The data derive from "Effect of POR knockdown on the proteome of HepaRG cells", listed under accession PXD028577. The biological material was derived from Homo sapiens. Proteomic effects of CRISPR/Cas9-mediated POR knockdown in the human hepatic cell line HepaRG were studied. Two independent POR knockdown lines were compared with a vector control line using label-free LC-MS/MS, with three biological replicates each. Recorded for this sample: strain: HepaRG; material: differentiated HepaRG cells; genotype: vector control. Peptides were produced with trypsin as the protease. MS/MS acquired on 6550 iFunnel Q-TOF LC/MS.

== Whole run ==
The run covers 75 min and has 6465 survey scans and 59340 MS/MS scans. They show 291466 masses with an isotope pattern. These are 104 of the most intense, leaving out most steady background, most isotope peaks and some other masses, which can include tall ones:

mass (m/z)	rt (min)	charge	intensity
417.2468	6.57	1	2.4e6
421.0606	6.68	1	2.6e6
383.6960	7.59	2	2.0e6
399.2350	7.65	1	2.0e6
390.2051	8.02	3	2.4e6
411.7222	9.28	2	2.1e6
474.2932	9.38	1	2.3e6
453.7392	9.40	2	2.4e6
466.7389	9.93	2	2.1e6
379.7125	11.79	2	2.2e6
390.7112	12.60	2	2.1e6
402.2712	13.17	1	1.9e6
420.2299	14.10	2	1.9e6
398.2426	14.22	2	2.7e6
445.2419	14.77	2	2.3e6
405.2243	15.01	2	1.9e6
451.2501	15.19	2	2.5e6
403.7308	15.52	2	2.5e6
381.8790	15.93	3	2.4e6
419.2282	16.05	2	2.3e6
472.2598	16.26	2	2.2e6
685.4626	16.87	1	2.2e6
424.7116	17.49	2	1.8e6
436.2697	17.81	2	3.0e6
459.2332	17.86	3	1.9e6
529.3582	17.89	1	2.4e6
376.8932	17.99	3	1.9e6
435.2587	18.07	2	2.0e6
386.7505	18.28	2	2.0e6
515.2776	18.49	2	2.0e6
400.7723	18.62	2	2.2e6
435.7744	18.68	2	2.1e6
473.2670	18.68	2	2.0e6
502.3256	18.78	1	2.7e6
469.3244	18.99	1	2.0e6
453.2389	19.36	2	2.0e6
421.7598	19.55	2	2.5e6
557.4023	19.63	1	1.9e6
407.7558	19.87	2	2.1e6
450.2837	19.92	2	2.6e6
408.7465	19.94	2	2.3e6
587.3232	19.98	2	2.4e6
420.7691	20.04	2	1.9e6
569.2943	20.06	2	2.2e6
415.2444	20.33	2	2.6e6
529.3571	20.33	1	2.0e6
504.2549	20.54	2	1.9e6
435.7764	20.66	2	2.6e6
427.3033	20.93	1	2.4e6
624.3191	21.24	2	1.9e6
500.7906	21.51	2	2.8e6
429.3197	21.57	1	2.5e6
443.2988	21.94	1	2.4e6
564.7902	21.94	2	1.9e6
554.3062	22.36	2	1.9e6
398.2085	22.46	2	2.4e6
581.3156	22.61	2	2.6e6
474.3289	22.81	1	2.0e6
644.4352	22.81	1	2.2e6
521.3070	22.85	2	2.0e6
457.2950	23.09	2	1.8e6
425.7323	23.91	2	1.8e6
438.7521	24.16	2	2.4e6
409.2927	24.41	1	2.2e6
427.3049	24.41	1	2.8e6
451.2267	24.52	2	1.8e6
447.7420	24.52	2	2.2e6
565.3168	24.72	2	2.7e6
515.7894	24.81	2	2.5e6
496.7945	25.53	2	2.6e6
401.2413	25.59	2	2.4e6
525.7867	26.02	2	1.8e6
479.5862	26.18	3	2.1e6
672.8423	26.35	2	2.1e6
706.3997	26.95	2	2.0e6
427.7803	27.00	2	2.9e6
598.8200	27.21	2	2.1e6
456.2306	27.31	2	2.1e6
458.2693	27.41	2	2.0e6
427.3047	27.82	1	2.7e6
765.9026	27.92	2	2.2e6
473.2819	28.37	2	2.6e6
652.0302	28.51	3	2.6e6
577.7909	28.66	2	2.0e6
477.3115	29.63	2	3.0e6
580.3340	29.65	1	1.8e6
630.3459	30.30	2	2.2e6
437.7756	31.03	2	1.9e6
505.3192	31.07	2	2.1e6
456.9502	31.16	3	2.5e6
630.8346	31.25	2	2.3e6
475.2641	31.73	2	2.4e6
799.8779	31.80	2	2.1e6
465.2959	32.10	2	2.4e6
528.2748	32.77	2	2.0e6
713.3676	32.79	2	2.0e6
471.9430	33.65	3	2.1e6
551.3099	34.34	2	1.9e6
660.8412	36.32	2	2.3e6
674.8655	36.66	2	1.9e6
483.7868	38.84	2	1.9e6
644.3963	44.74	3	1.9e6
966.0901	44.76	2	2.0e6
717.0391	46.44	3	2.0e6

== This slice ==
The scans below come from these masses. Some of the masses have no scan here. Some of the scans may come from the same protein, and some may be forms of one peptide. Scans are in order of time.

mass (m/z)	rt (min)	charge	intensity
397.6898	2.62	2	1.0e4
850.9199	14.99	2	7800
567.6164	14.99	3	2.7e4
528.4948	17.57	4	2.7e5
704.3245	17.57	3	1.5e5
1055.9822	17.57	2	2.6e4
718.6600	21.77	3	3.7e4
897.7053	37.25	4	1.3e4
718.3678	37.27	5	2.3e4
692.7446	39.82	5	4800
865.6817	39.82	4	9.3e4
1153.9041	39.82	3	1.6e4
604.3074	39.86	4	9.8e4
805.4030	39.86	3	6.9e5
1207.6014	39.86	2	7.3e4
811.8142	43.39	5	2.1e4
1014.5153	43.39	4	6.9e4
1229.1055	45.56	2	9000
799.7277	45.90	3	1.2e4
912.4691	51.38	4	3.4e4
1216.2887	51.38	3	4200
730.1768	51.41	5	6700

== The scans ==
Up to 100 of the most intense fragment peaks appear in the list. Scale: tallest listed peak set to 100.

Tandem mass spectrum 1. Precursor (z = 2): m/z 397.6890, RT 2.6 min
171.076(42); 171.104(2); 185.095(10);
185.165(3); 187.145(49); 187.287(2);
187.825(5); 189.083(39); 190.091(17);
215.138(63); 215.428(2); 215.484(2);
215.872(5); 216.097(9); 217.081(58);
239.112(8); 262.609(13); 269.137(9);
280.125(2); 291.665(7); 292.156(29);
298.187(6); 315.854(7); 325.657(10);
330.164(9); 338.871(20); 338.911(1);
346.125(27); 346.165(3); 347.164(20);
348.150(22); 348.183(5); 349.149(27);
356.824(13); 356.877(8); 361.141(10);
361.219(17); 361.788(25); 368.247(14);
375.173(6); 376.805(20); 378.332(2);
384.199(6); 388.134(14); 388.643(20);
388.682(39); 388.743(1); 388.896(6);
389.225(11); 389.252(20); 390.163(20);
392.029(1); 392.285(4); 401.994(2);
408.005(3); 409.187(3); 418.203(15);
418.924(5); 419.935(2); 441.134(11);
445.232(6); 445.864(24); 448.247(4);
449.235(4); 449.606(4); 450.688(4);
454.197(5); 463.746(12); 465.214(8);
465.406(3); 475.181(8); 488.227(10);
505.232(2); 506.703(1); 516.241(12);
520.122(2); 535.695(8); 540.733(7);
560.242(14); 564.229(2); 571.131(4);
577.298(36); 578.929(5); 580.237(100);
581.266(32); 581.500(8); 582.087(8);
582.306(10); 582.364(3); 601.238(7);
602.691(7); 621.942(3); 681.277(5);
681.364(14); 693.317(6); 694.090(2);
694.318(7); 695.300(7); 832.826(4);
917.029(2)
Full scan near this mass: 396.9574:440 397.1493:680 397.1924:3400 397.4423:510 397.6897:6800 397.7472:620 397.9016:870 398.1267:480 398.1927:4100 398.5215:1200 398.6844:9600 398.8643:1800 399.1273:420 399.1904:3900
Interpreted peaks: 580.237: y5; 215.138: b2; 187.145: a2; 388.682: parent-H2O++; 347.164: y6++; 516.241: y5-CH4SO; 330.164: b3; 465.214: y4; 693.317: y6
Match: TIDNM[Oxidation]GK
Probability correct: 90%
From: Amine oxidase [flavin-containing] A (MAOA, P21397)

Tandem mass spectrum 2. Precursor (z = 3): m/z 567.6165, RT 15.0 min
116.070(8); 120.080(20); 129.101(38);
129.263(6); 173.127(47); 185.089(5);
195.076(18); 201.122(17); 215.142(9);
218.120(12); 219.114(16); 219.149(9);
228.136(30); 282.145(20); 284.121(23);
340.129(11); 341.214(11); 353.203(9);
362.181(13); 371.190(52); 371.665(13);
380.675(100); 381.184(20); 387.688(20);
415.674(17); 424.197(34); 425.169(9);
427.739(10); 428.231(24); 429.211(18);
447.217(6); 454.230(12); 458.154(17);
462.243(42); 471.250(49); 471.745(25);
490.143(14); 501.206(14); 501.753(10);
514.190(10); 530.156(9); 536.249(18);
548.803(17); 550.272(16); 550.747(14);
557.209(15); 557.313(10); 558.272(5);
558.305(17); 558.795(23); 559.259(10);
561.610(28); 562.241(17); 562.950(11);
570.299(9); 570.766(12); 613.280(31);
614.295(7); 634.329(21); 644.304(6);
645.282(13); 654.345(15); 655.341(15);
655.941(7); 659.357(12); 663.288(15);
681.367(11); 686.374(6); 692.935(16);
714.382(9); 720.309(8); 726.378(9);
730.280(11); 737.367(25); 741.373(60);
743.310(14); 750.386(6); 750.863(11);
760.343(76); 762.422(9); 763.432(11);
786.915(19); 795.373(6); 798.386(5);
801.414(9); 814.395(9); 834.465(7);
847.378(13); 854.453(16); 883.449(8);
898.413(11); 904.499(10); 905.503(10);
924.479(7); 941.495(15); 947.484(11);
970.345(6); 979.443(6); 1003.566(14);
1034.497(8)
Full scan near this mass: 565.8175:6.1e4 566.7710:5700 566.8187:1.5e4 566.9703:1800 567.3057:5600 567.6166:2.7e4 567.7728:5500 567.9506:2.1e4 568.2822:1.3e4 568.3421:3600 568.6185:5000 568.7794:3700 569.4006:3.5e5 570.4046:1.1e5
Interpreted peaks: 380.675: y7++; 760.343: y7; 741.373: b7; 371.190: b7++; 471.250: b9++; 173.127: a2; 462.243: b9-H2O++; 129.101: y1-H2O; 424.197: y8++; 613.280: internal PGEELS; 561.610: parent-H2O+++; 284.121: internal PGE; 536.249: y10-H2O++; 429.211: y4-H2O; 201.122: b2; 415.674: y8-NH3++; 562.241: y5; 854.453: b8; 663.288: y6; 941.495: b9; 743.310: y7-NH3; 362.181: b7-H2O++; 645.282: y6-H2O; 847.378: y8; 371.665: y7-H2O++; 750.863: y14++; 427.739: b8++; 570.299: b11++; 924.479: b9-NH3; 447.217: y4; 798.386: y15-H2O++; 185.089: internal SP
Match: SLKPGEELSPTDENGK
Probability correct: 90%
From: Aldo-keto reductase family 1 member C3 (AKR1C3, P42330)

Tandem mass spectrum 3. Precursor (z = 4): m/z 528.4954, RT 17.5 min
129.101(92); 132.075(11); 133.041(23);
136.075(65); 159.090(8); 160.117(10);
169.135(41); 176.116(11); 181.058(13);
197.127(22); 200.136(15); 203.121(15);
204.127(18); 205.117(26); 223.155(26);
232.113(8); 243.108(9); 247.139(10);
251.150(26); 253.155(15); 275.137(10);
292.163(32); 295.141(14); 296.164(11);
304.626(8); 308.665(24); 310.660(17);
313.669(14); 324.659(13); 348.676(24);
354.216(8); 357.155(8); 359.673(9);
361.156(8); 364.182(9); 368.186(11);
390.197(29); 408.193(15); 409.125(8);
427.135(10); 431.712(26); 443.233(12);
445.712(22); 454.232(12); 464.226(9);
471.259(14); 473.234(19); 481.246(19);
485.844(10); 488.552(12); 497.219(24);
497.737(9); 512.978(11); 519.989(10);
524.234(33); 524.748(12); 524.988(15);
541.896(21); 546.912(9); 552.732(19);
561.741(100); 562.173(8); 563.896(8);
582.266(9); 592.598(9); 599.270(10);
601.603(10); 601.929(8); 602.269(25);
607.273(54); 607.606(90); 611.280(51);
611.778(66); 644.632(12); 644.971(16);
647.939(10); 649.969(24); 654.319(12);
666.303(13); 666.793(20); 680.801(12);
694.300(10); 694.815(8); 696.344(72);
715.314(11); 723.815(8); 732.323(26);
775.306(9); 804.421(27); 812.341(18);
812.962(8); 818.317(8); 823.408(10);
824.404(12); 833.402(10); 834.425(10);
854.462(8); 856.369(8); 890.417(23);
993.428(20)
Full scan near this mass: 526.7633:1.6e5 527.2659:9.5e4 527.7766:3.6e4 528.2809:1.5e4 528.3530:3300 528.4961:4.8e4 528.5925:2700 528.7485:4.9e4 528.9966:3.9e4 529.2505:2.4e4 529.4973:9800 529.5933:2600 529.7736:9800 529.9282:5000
Interpreted peaks: 561.741: y8++; 607.606: y14+++ iso1; 696.344: y5; 611.778: y9++ iso1; 136.075: Y immonium; 607.273: y14+++; 611.280: y9++; 524.234: parent-NH3++++; 292.163: b2; 732.323: y11++; 602.269: y9-H2O++; 649.969: y15+++; 348.676: y5++; 497.219: y7++; 133.041: C(cam) immonium; 890.417: b7; 445.712: b7++; 541.896: y12+++; 993.428: y7; 666.793: y10-NH3++; 552.732: y8-H2O++; 812.341: y12++; 408.193: internal PYF; 471.259: b4-NH3; 324.659: b5++; 666.303: y10-H2O++; 488.552: y11+++; 427.135: internal EC[Carbamidomethyl]H; 833.402: y6; 275.137: b2-NH3; 582.266: y4-NH3; 409.125: internal EC[Carbamidomethyl]H-H2O; 723.815: y11-NH3++; 357.155: internal PVC[Carbamidomethyl]
Match: YKPVC[Carbamidomethyl]NQVEC[Carbamidomethyl]HPYFNR
Probability correct: 99%
From: Aldo-keto reductase family 1 member C3 (AKR1C3, P42330)

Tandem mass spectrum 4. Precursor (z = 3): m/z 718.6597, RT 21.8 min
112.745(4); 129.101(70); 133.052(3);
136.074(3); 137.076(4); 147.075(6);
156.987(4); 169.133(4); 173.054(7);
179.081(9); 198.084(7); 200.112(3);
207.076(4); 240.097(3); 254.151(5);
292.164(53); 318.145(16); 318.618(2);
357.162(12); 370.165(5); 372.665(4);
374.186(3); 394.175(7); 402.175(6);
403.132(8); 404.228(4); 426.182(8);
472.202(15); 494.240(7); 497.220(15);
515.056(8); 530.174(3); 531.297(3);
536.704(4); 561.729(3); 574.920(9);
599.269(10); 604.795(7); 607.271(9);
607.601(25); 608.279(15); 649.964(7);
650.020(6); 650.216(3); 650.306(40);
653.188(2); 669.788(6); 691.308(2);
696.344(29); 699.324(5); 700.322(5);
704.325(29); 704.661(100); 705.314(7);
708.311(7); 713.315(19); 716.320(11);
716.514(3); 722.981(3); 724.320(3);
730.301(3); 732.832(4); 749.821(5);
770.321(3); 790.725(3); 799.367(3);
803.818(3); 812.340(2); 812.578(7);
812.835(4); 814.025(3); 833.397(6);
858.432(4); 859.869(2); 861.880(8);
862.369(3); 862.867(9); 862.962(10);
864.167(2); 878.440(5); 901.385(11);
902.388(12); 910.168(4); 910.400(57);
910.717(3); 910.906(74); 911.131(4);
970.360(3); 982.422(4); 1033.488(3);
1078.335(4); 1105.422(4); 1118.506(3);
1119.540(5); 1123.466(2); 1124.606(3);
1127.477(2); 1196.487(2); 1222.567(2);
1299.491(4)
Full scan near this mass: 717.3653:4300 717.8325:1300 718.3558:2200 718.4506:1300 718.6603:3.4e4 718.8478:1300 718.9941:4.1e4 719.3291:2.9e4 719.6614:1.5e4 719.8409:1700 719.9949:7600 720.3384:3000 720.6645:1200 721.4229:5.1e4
Compared with scan 3, this peptide measures about 43.00 Da heavier. Recurring here: scan 3's y5, y6, y7++, y12++, y14+++ and y15+++.
Interpreted peaks: 910.906: y14++ iso1; 910.400: y14++; 696.344: y5; 318.145: b2-NH3; 497.220: y7++; 901.385: y14-H2O++; 574.920: y13+++; 607.271: y14+++; 179.081: a1; 861.880: y13++; 394.175: b6-H2O++; 649.964: y15+++; 833.397: y6; 812.835: y12++ iso1; 207.076: b1; 404.228: a3; 803.818: y12-NH3++; 531.297: b4; 136.074: Y immonium; 812.340: y12++; 859.869: b13++
Match: [Carbamyl]-YKPVC[Carbamidomethyl]NQVEC[Carbamidomethyl]HPYFNR
Probability correct: 80%
Close rivals: YK[Carbamyl]PVC[Carbamidomethyl]NQVEC[Carbamidomethyl]HPYFNR, 10%
These differ only in where the modification sits.
From: Aldo-keto reductase family 1 member C3 (AKR1C3, P42330)

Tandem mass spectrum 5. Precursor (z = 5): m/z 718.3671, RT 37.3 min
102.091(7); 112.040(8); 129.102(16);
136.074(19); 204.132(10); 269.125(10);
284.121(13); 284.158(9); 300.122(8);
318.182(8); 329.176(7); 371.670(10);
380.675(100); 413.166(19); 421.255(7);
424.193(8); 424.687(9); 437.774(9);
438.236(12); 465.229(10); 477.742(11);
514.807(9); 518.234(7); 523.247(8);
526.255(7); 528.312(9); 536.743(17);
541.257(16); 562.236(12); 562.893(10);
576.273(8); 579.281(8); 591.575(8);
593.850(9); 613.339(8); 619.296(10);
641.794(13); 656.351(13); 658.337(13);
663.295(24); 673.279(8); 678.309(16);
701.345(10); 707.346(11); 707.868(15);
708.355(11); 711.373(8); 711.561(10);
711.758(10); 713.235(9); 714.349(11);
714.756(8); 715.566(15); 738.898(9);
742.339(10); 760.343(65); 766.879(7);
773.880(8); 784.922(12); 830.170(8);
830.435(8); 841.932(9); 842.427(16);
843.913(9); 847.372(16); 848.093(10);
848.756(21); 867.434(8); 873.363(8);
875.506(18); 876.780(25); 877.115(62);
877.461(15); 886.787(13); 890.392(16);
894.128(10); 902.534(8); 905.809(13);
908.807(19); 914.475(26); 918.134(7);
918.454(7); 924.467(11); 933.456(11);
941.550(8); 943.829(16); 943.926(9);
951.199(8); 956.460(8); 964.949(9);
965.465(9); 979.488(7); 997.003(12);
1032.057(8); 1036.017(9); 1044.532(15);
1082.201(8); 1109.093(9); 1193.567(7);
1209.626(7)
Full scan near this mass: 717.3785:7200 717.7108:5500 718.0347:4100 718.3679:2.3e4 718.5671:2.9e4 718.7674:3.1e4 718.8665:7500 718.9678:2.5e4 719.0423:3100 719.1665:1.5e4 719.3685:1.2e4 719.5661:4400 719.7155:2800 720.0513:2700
Compared with scan 2, the neutral mass is about 1886.97 Da heavier. Shared peaks include that scan's y5, y6, y7, y7++, y8 and y8++.
Interpreted peaks: 380.675: y7++; 760.343: y7; 877.115: b23+++ iso1; 914.475: b24+++; 876.780: b23+++; 663.295: y6; 413.166: internal PGEE; 136.074: Y immonium; 536.743: y10-NH3++; 678.309: y13-NH3++; 129.102: y1-H2O; 847.372: y8; 842.427: y16-H2O++ iso1; 1044.532: b18++; 284.121: internal PGE; 562.236: y5; 933.456: b8; 204.132: y2; 371.670: y7-H2O++; 701.345: b6-H2O; 848.093: y23+++; 742.339: y7-H2O; 841.932: y16-H2O++; 964.949: y18++; 1036.017: b18-NH3++; 956.460: y18-NH3++; 424.193: y8++; 830.435: b14++; 318.182: y3; 714.756: parent-H2O^5; 1209.626: b10; 979.488: b17-NH3++
Match: KAQLDYVDLYLIHSPMSLKPGEELSPTDENGK
Probability correct: 90%
From: Aldo-keto reductase family 1 member C3 (AKR1C3, P42330)

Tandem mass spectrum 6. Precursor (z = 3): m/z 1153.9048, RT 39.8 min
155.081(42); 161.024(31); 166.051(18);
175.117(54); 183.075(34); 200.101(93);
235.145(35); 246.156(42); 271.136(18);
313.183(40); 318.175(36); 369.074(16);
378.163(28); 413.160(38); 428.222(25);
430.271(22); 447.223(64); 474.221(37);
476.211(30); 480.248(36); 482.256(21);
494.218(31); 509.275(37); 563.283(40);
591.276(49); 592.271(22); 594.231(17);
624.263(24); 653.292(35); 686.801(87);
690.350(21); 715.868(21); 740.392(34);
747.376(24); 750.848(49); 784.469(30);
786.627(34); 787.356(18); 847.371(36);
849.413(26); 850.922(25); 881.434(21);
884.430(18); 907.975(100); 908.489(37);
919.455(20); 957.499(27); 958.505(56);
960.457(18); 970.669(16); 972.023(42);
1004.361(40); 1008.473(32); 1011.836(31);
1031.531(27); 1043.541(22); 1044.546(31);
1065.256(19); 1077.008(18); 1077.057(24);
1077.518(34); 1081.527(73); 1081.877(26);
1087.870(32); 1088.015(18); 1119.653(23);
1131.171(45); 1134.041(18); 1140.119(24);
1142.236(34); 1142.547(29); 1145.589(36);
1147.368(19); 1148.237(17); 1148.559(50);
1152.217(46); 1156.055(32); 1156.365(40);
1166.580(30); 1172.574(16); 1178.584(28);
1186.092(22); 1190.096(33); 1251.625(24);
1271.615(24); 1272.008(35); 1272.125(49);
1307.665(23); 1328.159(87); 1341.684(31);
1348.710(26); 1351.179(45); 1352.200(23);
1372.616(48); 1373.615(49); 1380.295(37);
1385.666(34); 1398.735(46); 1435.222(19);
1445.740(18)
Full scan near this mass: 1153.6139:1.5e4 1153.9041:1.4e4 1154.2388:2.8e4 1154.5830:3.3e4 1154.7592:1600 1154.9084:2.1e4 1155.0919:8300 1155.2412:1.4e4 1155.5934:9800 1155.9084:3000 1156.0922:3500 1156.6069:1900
Compared with scan 5, this peptide measures about 128.11 Da lighter. The peaks in common include that scan's y3 and y8. Moved by the same mass: scan 5's b10 to 1081.527 (b9 here).
Interpreted peaks: 200.101: b2; 686.801: y13++; 1328.159: y24++; 1081.527: b9; 447.223: y4; 591.276: b5; 1272.125: y23++ iso1; 750.848: y14++; 1373.615: y13 iso1; 1372.616: y13; 313.183: b3; 563.283: a5; 847.371: y8; 318.175: y3; 1385.666: y25++; 1077.518: y20++ iso1; 183.075: b2-NH3; 1190.096: y22++; 1008.473: y19++; 1341.684: b24-H2O++; 1044.546: b18++; 378.163: internal DYV; 850.922: y16++; 428.222: b4; 1271.615: y23++; 1307.665: b11; 1186.092: b21++; 690.350: b6; 1435.222: y26++; 960.457: y9; 787.356: b7-H2O; 1077.008: y20++; 1148.237: parent-NH3+++
Match: AQLDYVDLYLIHSPMSLKPGEELSPTDENGK
Probability correct: 99%
From: Aldo-keto reductase family 1 member C3 (AKR1C3, P42330)

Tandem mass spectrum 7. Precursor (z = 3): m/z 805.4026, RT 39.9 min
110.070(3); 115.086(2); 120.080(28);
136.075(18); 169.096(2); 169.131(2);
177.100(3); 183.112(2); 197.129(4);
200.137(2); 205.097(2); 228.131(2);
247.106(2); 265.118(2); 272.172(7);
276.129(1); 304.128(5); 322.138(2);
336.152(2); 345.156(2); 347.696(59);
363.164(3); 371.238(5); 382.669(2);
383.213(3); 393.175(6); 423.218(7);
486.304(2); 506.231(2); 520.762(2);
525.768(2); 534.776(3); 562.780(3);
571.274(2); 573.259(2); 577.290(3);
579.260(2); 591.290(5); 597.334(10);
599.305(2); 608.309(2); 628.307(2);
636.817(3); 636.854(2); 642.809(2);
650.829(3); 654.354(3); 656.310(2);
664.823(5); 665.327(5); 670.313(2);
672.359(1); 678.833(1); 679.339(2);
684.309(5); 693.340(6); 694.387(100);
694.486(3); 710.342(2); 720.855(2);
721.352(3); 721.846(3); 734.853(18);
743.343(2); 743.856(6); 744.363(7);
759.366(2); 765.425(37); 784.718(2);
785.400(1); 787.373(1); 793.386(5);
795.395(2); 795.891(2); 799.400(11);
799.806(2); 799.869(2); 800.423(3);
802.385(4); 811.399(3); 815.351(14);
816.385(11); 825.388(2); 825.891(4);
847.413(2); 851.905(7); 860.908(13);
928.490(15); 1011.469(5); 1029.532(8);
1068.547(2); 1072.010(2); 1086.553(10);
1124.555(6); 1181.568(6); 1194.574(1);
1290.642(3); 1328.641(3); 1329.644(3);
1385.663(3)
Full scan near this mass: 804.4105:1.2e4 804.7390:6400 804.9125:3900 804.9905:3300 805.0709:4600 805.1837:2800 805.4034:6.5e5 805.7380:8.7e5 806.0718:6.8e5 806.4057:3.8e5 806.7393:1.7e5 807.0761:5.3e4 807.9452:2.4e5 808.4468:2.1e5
Interpreted peaks: 694.387: y6; 347.696: y6++; 765.425: y7; 120.080: F immonium; 136.075: Y immonium; 734.853: b14-H2O++; 928.490: y8; 815.351: b7; 860.908: b16++; 816.385: b15-H2O++; 799.400: parent-H2O+++; 1086.553: y10; 597.334: y5; 1029.532: y9; 744.363: b14++ iso1; 272.172: y2; 851.905: b16-H2O++; 693.340: b13++; 1124.555: b10; 743.856: b14++; 1181.568: b11; 393.175: internal GTYA; 304.128: internal GTY-H2O; 684.309: b6; 371.238: y3; 665.327: b12++ iso1; 1011.469: b9; 664.823: b12++; 591.290: b11++; 197.129: internal PV; 177.100: internal GF-CO; 562.780: b10++; 1385.663: b13; 636.817: y12-H2O++; 363.164: internal GFGT; 383.213: y7++; 1290.642: y12; 110.070: H immonium; 800.423: y15++; 1329.644: b12 iso1; 1328.641: b12; 534.776: y10-H2O++; 247.106: internal TY-H2O; 506.231: b9++; 1068.547: y10-H2O; 265.118: internal TY; 205.097: internal GF; 656.310: b12-NH3++; 169.096: internal AP; 228.131: b2; 336.152: internal TYA; 322.138: internal GTY; 169.131: internal PV-CO; 1072.010: b20++; 825.388: b15++; 608.309: y11-H2O++; 200.137: a2
Match: LNDGHFMPVLGFGTYAPPEVPR
Probability correct: 99%
From: Aldo-keto reductase family 1 member C3 (AKR1C3, P42330) (or a close relative)

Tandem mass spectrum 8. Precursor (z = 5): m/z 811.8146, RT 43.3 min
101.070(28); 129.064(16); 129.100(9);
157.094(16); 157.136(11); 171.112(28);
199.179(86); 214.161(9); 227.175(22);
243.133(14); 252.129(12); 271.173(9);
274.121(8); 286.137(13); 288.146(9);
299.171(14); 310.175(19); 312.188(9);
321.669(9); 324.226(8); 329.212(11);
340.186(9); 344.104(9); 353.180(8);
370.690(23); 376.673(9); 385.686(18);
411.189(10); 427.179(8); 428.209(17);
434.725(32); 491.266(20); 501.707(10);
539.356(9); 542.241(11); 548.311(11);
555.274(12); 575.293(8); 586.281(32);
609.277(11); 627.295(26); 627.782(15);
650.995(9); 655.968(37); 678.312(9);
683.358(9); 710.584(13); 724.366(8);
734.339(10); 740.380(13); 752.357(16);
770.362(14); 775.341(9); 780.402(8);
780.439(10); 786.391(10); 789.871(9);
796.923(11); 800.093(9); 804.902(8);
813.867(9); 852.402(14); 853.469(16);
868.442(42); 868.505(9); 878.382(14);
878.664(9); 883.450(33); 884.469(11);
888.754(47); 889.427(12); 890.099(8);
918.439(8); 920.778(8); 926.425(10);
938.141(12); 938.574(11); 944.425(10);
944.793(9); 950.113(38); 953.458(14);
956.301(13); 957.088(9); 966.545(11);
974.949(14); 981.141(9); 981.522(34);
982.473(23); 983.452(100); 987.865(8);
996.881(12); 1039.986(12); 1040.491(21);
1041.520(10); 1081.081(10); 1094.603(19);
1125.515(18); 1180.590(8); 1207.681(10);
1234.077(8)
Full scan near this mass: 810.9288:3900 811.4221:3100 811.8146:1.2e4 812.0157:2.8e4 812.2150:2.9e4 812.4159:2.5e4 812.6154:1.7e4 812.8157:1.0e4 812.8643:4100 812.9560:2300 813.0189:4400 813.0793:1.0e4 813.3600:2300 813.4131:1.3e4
Interpreted peaks: 983.452: y16++; 199.179: a2; 888.754: y23+++; 950.113: y25+++; 655.968: y16+++; 586.281: internal PTATSQ; 101.070: Q immonium; 627.295: internal PTLEEG; 227.175: b2; 1040.491: y17++ iso1; 1094.603: b10; 310.175: y2; 1125.515: y8; 428.209: internal EGLQ; 853.469: b8; 627.782: y9++; 852.402: y6; 974.949: y16-NH3++; 770.362: y12++; 878.382: y14++; 299.171: internal GLQ; 286.137: internal SPT; 555.274: internal PSPTAT; 1039.986: y17++; 542.241: internal PLESD; 966.545: b9; 1207.681: b11; 926.425: y15-NH3++; 288.146: y4++; 340.186: internal PLE; 813.867: y13++; 324.226: b3; 575.293: y4
Match: IIPTLEEGLQLPSPTATSQLPLESDAVEC[Carbamidomethyl]LNYQHYK
Probability correct: 90%
From: Heterogeneous nuclear ribonucleoprotein K (HNRNPK, P61978)

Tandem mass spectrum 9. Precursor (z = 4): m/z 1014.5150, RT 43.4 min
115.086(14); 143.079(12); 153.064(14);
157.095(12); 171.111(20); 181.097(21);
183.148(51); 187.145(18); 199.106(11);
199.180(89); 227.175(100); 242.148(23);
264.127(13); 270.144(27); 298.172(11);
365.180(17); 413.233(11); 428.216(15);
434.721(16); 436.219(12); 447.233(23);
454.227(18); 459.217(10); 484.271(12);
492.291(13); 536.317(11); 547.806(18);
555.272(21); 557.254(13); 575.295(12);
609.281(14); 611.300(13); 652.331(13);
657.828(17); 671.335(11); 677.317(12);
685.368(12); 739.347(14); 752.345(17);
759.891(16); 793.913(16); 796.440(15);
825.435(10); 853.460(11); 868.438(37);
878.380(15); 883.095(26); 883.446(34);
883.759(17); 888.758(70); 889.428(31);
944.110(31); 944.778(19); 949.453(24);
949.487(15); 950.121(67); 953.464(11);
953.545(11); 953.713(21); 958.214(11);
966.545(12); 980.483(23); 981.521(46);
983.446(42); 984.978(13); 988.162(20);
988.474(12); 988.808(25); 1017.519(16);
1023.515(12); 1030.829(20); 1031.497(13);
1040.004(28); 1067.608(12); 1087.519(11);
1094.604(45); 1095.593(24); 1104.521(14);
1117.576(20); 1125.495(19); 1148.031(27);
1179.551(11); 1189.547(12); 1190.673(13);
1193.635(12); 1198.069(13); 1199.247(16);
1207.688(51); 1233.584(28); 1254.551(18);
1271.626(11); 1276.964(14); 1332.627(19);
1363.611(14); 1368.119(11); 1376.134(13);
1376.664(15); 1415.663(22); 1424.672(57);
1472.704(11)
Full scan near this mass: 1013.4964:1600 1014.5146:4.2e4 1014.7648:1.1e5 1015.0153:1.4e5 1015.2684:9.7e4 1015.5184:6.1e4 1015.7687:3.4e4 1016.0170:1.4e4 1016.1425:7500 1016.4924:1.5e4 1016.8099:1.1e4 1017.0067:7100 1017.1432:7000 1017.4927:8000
Same neutral mass as scan 8, in a different charge state and at about the same time. Recurring here: that scan's b11, y4, y8, y14++, y16++, y17++, y23+++ and y25+++.
Interpreted peaks: 227.175: b2; 199.180: a2; 888.758: y23+++; 950.121: y25+++; 1424.672: y11; 1207.688: b11; 1094.604: b10; 983.446: y16++; 1233.584: y21++; 1040.004: y17++; 270.144: internal PTA; 447.233: y3; 242.148: internal LQ; 1415.663: y25-H2O++; 555.272: internal PSPTAT; 181.097: internal PT-H2O; 171.111: internal GL; 1125.495: y8; 1332.627: y23++; 1254.551: y9; 454.227: internal PSPTA; 878.380: y14++; 796.440: b7; 1276.964: y34+++; 1190.673: b11-NH3; 1198.069: y20++; 1376.134: y24++; 1031.497: y17-NH3++; 966.545: b9; 677.317: y10++; 575.295: y4; 1189.547: y20-NH3++; 853.460: b8; 199.106: internal PT; 1472.704: y26-NH3++
Match: IIPTLEEGLQLPSPTATSQLPLESDAVEC[Carbamidomethyl]LNYQHYK
Probability correct: 99%
From: Heterogeneous nuclear ribonucleoprotein K (HNRNPK, P61978)

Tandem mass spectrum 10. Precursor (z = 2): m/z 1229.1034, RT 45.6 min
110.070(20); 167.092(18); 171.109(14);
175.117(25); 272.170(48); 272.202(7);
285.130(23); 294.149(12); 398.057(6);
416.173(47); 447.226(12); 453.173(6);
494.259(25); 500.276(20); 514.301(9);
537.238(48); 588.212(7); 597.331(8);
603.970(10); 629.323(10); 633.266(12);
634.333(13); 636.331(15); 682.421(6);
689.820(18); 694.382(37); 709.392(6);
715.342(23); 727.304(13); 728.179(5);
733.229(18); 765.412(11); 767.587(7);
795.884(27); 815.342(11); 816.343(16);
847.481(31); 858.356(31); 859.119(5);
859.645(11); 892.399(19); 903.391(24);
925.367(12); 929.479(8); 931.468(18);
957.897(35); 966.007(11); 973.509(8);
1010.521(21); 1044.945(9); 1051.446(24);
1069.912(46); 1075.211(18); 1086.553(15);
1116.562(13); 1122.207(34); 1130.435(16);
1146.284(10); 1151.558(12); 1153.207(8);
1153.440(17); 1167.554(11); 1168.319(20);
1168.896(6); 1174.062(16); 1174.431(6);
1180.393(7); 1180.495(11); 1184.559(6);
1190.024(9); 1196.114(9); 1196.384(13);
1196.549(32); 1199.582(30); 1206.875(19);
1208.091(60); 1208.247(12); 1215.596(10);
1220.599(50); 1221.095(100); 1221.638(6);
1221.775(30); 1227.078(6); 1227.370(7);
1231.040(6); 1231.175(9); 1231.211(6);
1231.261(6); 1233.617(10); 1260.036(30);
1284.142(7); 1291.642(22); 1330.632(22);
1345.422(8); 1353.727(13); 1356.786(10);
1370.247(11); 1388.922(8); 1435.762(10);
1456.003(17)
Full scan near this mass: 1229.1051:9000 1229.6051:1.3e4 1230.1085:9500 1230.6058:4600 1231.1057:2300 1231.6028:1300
Interpreted peaks: nothing assigned
Match: no confident match

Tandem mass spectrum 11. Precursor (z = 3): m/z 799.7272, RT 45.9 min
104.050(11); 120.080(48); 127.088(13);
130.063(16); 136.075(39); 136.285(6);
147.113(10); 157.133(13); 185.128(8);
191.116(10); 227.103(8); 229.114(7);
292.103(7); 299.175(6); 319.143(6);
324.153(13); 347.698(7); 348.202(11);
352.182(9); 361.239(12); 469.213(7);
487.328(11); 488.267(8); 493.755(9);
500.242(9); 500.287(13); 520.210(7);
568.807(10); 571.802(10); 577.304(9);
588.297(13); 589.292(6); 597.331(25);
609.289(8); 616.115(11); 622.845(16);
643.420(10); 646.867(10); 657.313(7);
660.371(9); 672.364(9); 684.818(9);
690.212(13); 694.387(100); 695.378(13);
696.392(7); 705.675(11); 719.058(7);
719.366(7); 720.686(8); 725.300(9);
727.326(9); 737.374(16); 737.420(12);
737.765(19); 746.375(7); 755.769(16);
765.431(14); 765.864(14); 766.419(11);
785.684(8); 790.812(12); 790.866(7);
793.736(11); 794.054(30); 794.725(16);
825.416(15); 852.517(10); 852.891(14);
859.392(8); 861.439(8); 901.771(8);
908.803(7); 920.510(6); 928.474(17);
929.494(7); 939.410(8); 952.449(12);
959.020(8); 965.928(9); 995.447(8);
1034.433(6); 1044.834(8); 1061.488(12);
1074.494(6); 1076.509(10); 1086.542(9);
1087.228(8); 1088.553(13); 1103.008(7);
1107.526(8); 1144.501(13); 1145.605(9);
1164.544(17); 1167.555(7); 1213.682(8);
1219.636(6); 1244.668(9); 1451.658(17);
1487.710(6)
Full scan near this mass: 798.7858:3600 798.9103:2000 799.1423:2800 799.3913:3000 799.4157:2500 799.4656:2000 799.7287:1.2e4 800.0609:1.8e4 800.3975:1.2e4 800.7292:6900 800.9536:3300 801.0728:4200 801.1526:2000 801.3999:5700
Interpreted peaks: 694.387: y6; 120.080: F immonium; 136.075: Y immonium; 794.054: parent-NH3+++; 597.331: y5; 928.474: y8; 1164.544: b11; 1451.658: b14-H2O; 765.431: y7; 500.287: y4; 324.153: internal PPE; 104.050: M immonium; 793.736: parent-H2O+++; 684.818: b13++; 1086.542: y10; 1107.526: b10; 347.698: y6++; 520.210: b5; 1103.008: b21-H2O++; 299.175: y5++
Match: LN[Ammonia-loss]DGHFMPVLGFGTYAPPEVPR
Probability correct: 35%
From: Aldo-keto reductase family 1 member C3 (AKR1C3, P42330) (or a close relative), if the peptide is right

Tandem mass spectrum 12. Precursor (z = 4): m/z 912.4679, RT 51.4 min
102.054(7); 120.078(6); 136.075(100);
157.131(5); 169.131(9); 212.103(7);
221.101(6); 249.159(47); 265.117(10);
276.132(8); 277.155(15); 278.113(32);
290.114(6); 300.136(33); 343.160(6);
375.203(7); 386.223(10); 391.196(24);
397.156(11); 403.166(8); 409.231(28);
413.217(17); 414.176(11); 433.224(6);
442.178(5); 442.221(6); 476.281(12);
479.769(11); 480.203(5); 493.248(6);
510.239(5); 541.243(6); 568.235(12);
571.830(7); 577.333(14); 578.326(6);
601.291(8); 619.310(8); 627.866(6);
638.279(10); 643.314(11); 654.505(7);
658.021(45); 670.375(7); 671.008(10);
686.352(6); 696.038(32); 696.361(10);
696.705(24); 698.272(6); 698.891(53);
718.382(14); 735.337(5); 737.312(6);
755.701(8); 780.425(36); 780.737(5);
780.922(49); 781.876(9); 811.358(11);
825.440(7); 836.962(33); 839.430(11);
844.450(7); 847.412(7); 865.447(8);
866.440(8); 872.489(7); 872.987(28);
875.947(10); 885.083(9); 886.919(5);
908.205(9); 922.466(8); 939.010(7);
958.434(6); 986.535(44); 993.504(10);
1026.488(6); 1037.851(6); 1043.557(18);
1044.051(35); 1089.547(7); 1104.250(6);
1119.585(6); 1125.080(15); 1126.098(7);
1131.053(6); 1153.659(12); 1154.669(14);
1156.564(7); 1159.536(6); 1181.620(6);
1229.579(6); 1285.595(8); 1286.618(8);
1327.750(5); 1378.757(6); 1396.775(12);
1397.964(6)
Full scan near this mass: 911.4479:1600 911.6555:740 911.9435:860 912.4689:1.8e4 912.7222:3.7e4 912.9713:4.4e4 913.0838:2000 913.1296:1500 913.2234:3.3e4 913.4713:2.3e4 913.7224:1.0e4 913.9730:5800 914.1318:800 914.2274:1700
Interpreted peaks: 136.075: Y immonium; 698.891: y13++; 780.922: y14++ iso1; 249.159: a2; 658.021: y18+++; 986.535: y18++; 780.425: y14++; 1044.051: y19++ iso1; 836.962: y15++; 300.136: internal PMA; 696.038: y19+++; 278.113: internal YN; 409.231: y3; 391.196: b3; 1043.557: y19++; 277.155: b2; 1125.080: y20++; 718.382: b6; 1154.669: y10 iso1; 577.333: y10++; 1153.659: y10; 1396.775: y13; 643.314: y5-NH3; 993.504: b8; 908.205: parent-NH3++++; 619.310: b5; 601.291: b5-H2O; 865.447: b7; 276.132: internal FQ; 1285.595: b10; 102.054: E immonium; 1156.564: b9; 670.375: y12++; 212.103: internal NP; 872.489: y16++; 844.450: y7; 375.203: internal VFQ; 1378.757: y13-H2O; 343.160: internal NLD; 1181.620: y21++
Match: LYNLDVFQYELYNPMALYGSVPVLLAHNPHR
Probability correct: 99%
From: Neutral alpha-glucosidase AB (GANAB, Q14697)

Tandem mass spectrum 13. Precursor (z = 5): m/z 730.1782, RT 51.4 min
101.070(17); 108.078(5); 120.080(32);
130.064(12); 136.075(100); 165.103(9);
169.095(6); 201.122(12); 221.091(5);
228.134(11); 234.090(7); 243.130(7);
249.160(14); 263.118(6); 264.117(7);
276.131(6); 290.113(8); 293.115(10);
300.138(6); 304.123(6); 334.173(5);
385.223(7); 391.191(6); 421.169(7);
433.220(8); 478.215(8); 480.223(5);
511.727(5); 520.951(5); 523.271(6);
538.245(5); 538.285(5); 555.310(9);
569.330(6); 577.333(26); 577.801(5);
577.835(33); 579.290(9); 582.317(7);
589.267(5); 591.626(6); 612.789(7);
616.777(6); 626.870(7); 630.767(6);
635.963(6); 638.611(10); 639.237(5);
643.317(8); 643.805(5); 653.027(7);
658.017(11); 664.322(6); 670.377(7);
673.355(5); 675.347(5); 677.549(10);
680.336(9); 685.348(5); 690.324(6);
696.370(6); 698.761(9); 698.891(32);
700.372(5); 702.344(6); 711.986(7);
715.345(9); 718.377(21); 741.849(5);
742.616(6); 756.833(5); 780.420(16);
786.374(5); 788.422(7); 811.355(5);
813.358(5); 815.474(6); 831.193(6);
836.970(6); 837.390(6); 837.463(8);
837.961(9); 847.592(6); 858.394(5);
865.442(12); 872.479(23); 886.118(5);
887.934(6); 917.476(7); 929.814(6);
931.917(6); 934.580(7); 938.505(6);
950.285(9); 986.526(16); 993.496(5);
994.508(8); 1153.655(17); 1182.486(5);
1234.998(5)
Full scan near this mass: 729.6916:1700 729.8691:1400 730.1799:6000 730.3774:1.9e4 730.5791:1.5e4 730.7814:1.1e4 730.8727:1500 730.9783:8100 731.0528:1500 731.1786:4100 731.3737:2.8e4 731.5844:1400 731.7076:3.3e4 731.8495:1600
Same neutral mass as scan 12, at another charge and at about the same time. Shared peaks include that scan's y10++, y12++, y13++, y14++, y15++, y16++, y18++ and y18+++.
Interpreted peaks: 136.075: Y immonium; 577.835: y10++ iso1; 698.891: y13++; 120.080: F immonium; 577.333: y10++; 872.479: y16++; 718.377: b6; 101.070: Q immonium; 1153.655: y10; 780.420: y14++; 986.526: y18++; 249.160: a2; 865.442: b7; 658.017: y18+++; 228.134: internal NL; 293.115: internal YE; 643.317: y5-NH3; 385.223: y10+++; 421.169: internal QYE; 670.377: y12++; 626.870: y11++; 836.970: y15++; 391.191: b3; 276.131: internal FQ; 523.271: y4; 300.138: internal PMA; 334.173: internal LYG; 700.372: b6-H2O; 993.496: b8; 221.091: internal YG
Match: LYNLDVFQYELYNPMALYGSVPVLLAHNPHR
Probability correct: 90%
From: Neutral alpha-glucosidase AB (GANAB, Q14697)

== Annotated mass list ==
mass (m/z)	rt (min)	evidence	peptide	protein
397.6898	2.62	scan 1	TIDNM[Oxidation]GK	MAOA
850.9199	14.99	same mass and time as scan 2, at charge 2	SLKPGEELSPTDENGK	AKR1C3
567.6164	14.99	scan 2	SLKPGEELSPTDENGK	AKR1C3
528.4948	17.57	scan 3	YKPVC[Carbamidomethyl]NQVEC[Carbamidomethyl]HPYFNR	AKR1C3
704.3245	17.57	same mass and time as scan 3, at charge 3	YKPVC[Carbamidomethyl]NQVEC[Carbamidomethyl]HPYFNR	AKR1C3
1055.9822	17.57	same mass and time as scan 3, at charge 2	YKPVC[Carbamidomethyl]NQVEC[Carbamidomethyl]HPYFNR	AKR1C3
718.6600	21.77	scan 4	[Carbamyl]-YKPVC[Carbamidomethyl]NQVEC[Carbamidomethyl]HPYFNR (site uncertain)	AKR1C3
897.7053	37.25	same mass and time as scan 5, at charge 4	KAQLDYVDLYLIHSPMSLKPGEELSPTDENGK	AKR1C3
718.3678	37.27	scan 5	KAQLDYVDLYLIHSPMSLKPGEELSPTDENGK	AKR1C3
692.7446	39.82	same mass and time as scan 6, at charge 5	AQLDYVDLYLIHSPMSLKPGEELSPTDENGK	AKR1C3
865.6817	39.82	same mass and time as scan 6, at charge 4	AQLDYVDLYLIHSPMSLKPGEELSPTDENGK	AKR1C3
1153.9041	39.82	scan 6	AQLDYVDLYLIHSPMSLKPGEELSPTDENGK	AKR1C3
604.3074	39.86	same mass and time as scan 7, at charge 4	LNDGHFMPVLGFGTYAPPEVPR	AKR1C3 (or a close relative)
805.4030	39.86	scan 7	LNDGHFMPVLGFGTYAPPEVPR	AKR1C3 (or a close relative)
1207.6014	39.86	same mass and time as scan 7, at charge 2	LNDGHFMPVLGFGTYAPPEVPR	AKR1C3 (or a close relative)
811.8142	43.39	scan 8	IIPTLEEGLQLPSPTATSQLPLESDAVEC[Carbamidomethyl]LNYQHYK	HNRNPK
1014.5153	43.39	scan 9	IIPTLEEGLQLPSPTATSQLPLESDAVEC[Carbamidomethyl]LNYQHYK	HNRNPK
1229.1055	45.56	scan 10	unlabelled	-
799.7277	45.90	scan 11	LN[Ammonia-loss]DGHFMPVLGFGTYAPPEVPR (only a guess)	AKR1C3 (or a close relative), if the peptide is right
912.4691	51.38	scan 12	LYNLDVFQYELYNPMALYGSVPVLLAHNPHR	GANAB
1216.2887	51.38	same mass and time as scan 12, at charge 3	LYNLDVFQYELYNPMALYGSVPVLLAHNPHR	GANAB
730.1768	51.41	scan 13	LYNLDVFQYELYNPMALYGSVPVLLAHNPHR	GANAB

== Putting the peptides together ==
- Scans 2, 3, 4, 5, 6 and 7: 5 peptides of Aldo-keto reductase family 1 member C3 (AKR1C3, P42330). These scans cover residues 10-31, 105-136 and 184-199 of its 323 residues. 1 of the peptides could also come from a close relative. Scan 11 may belong here too.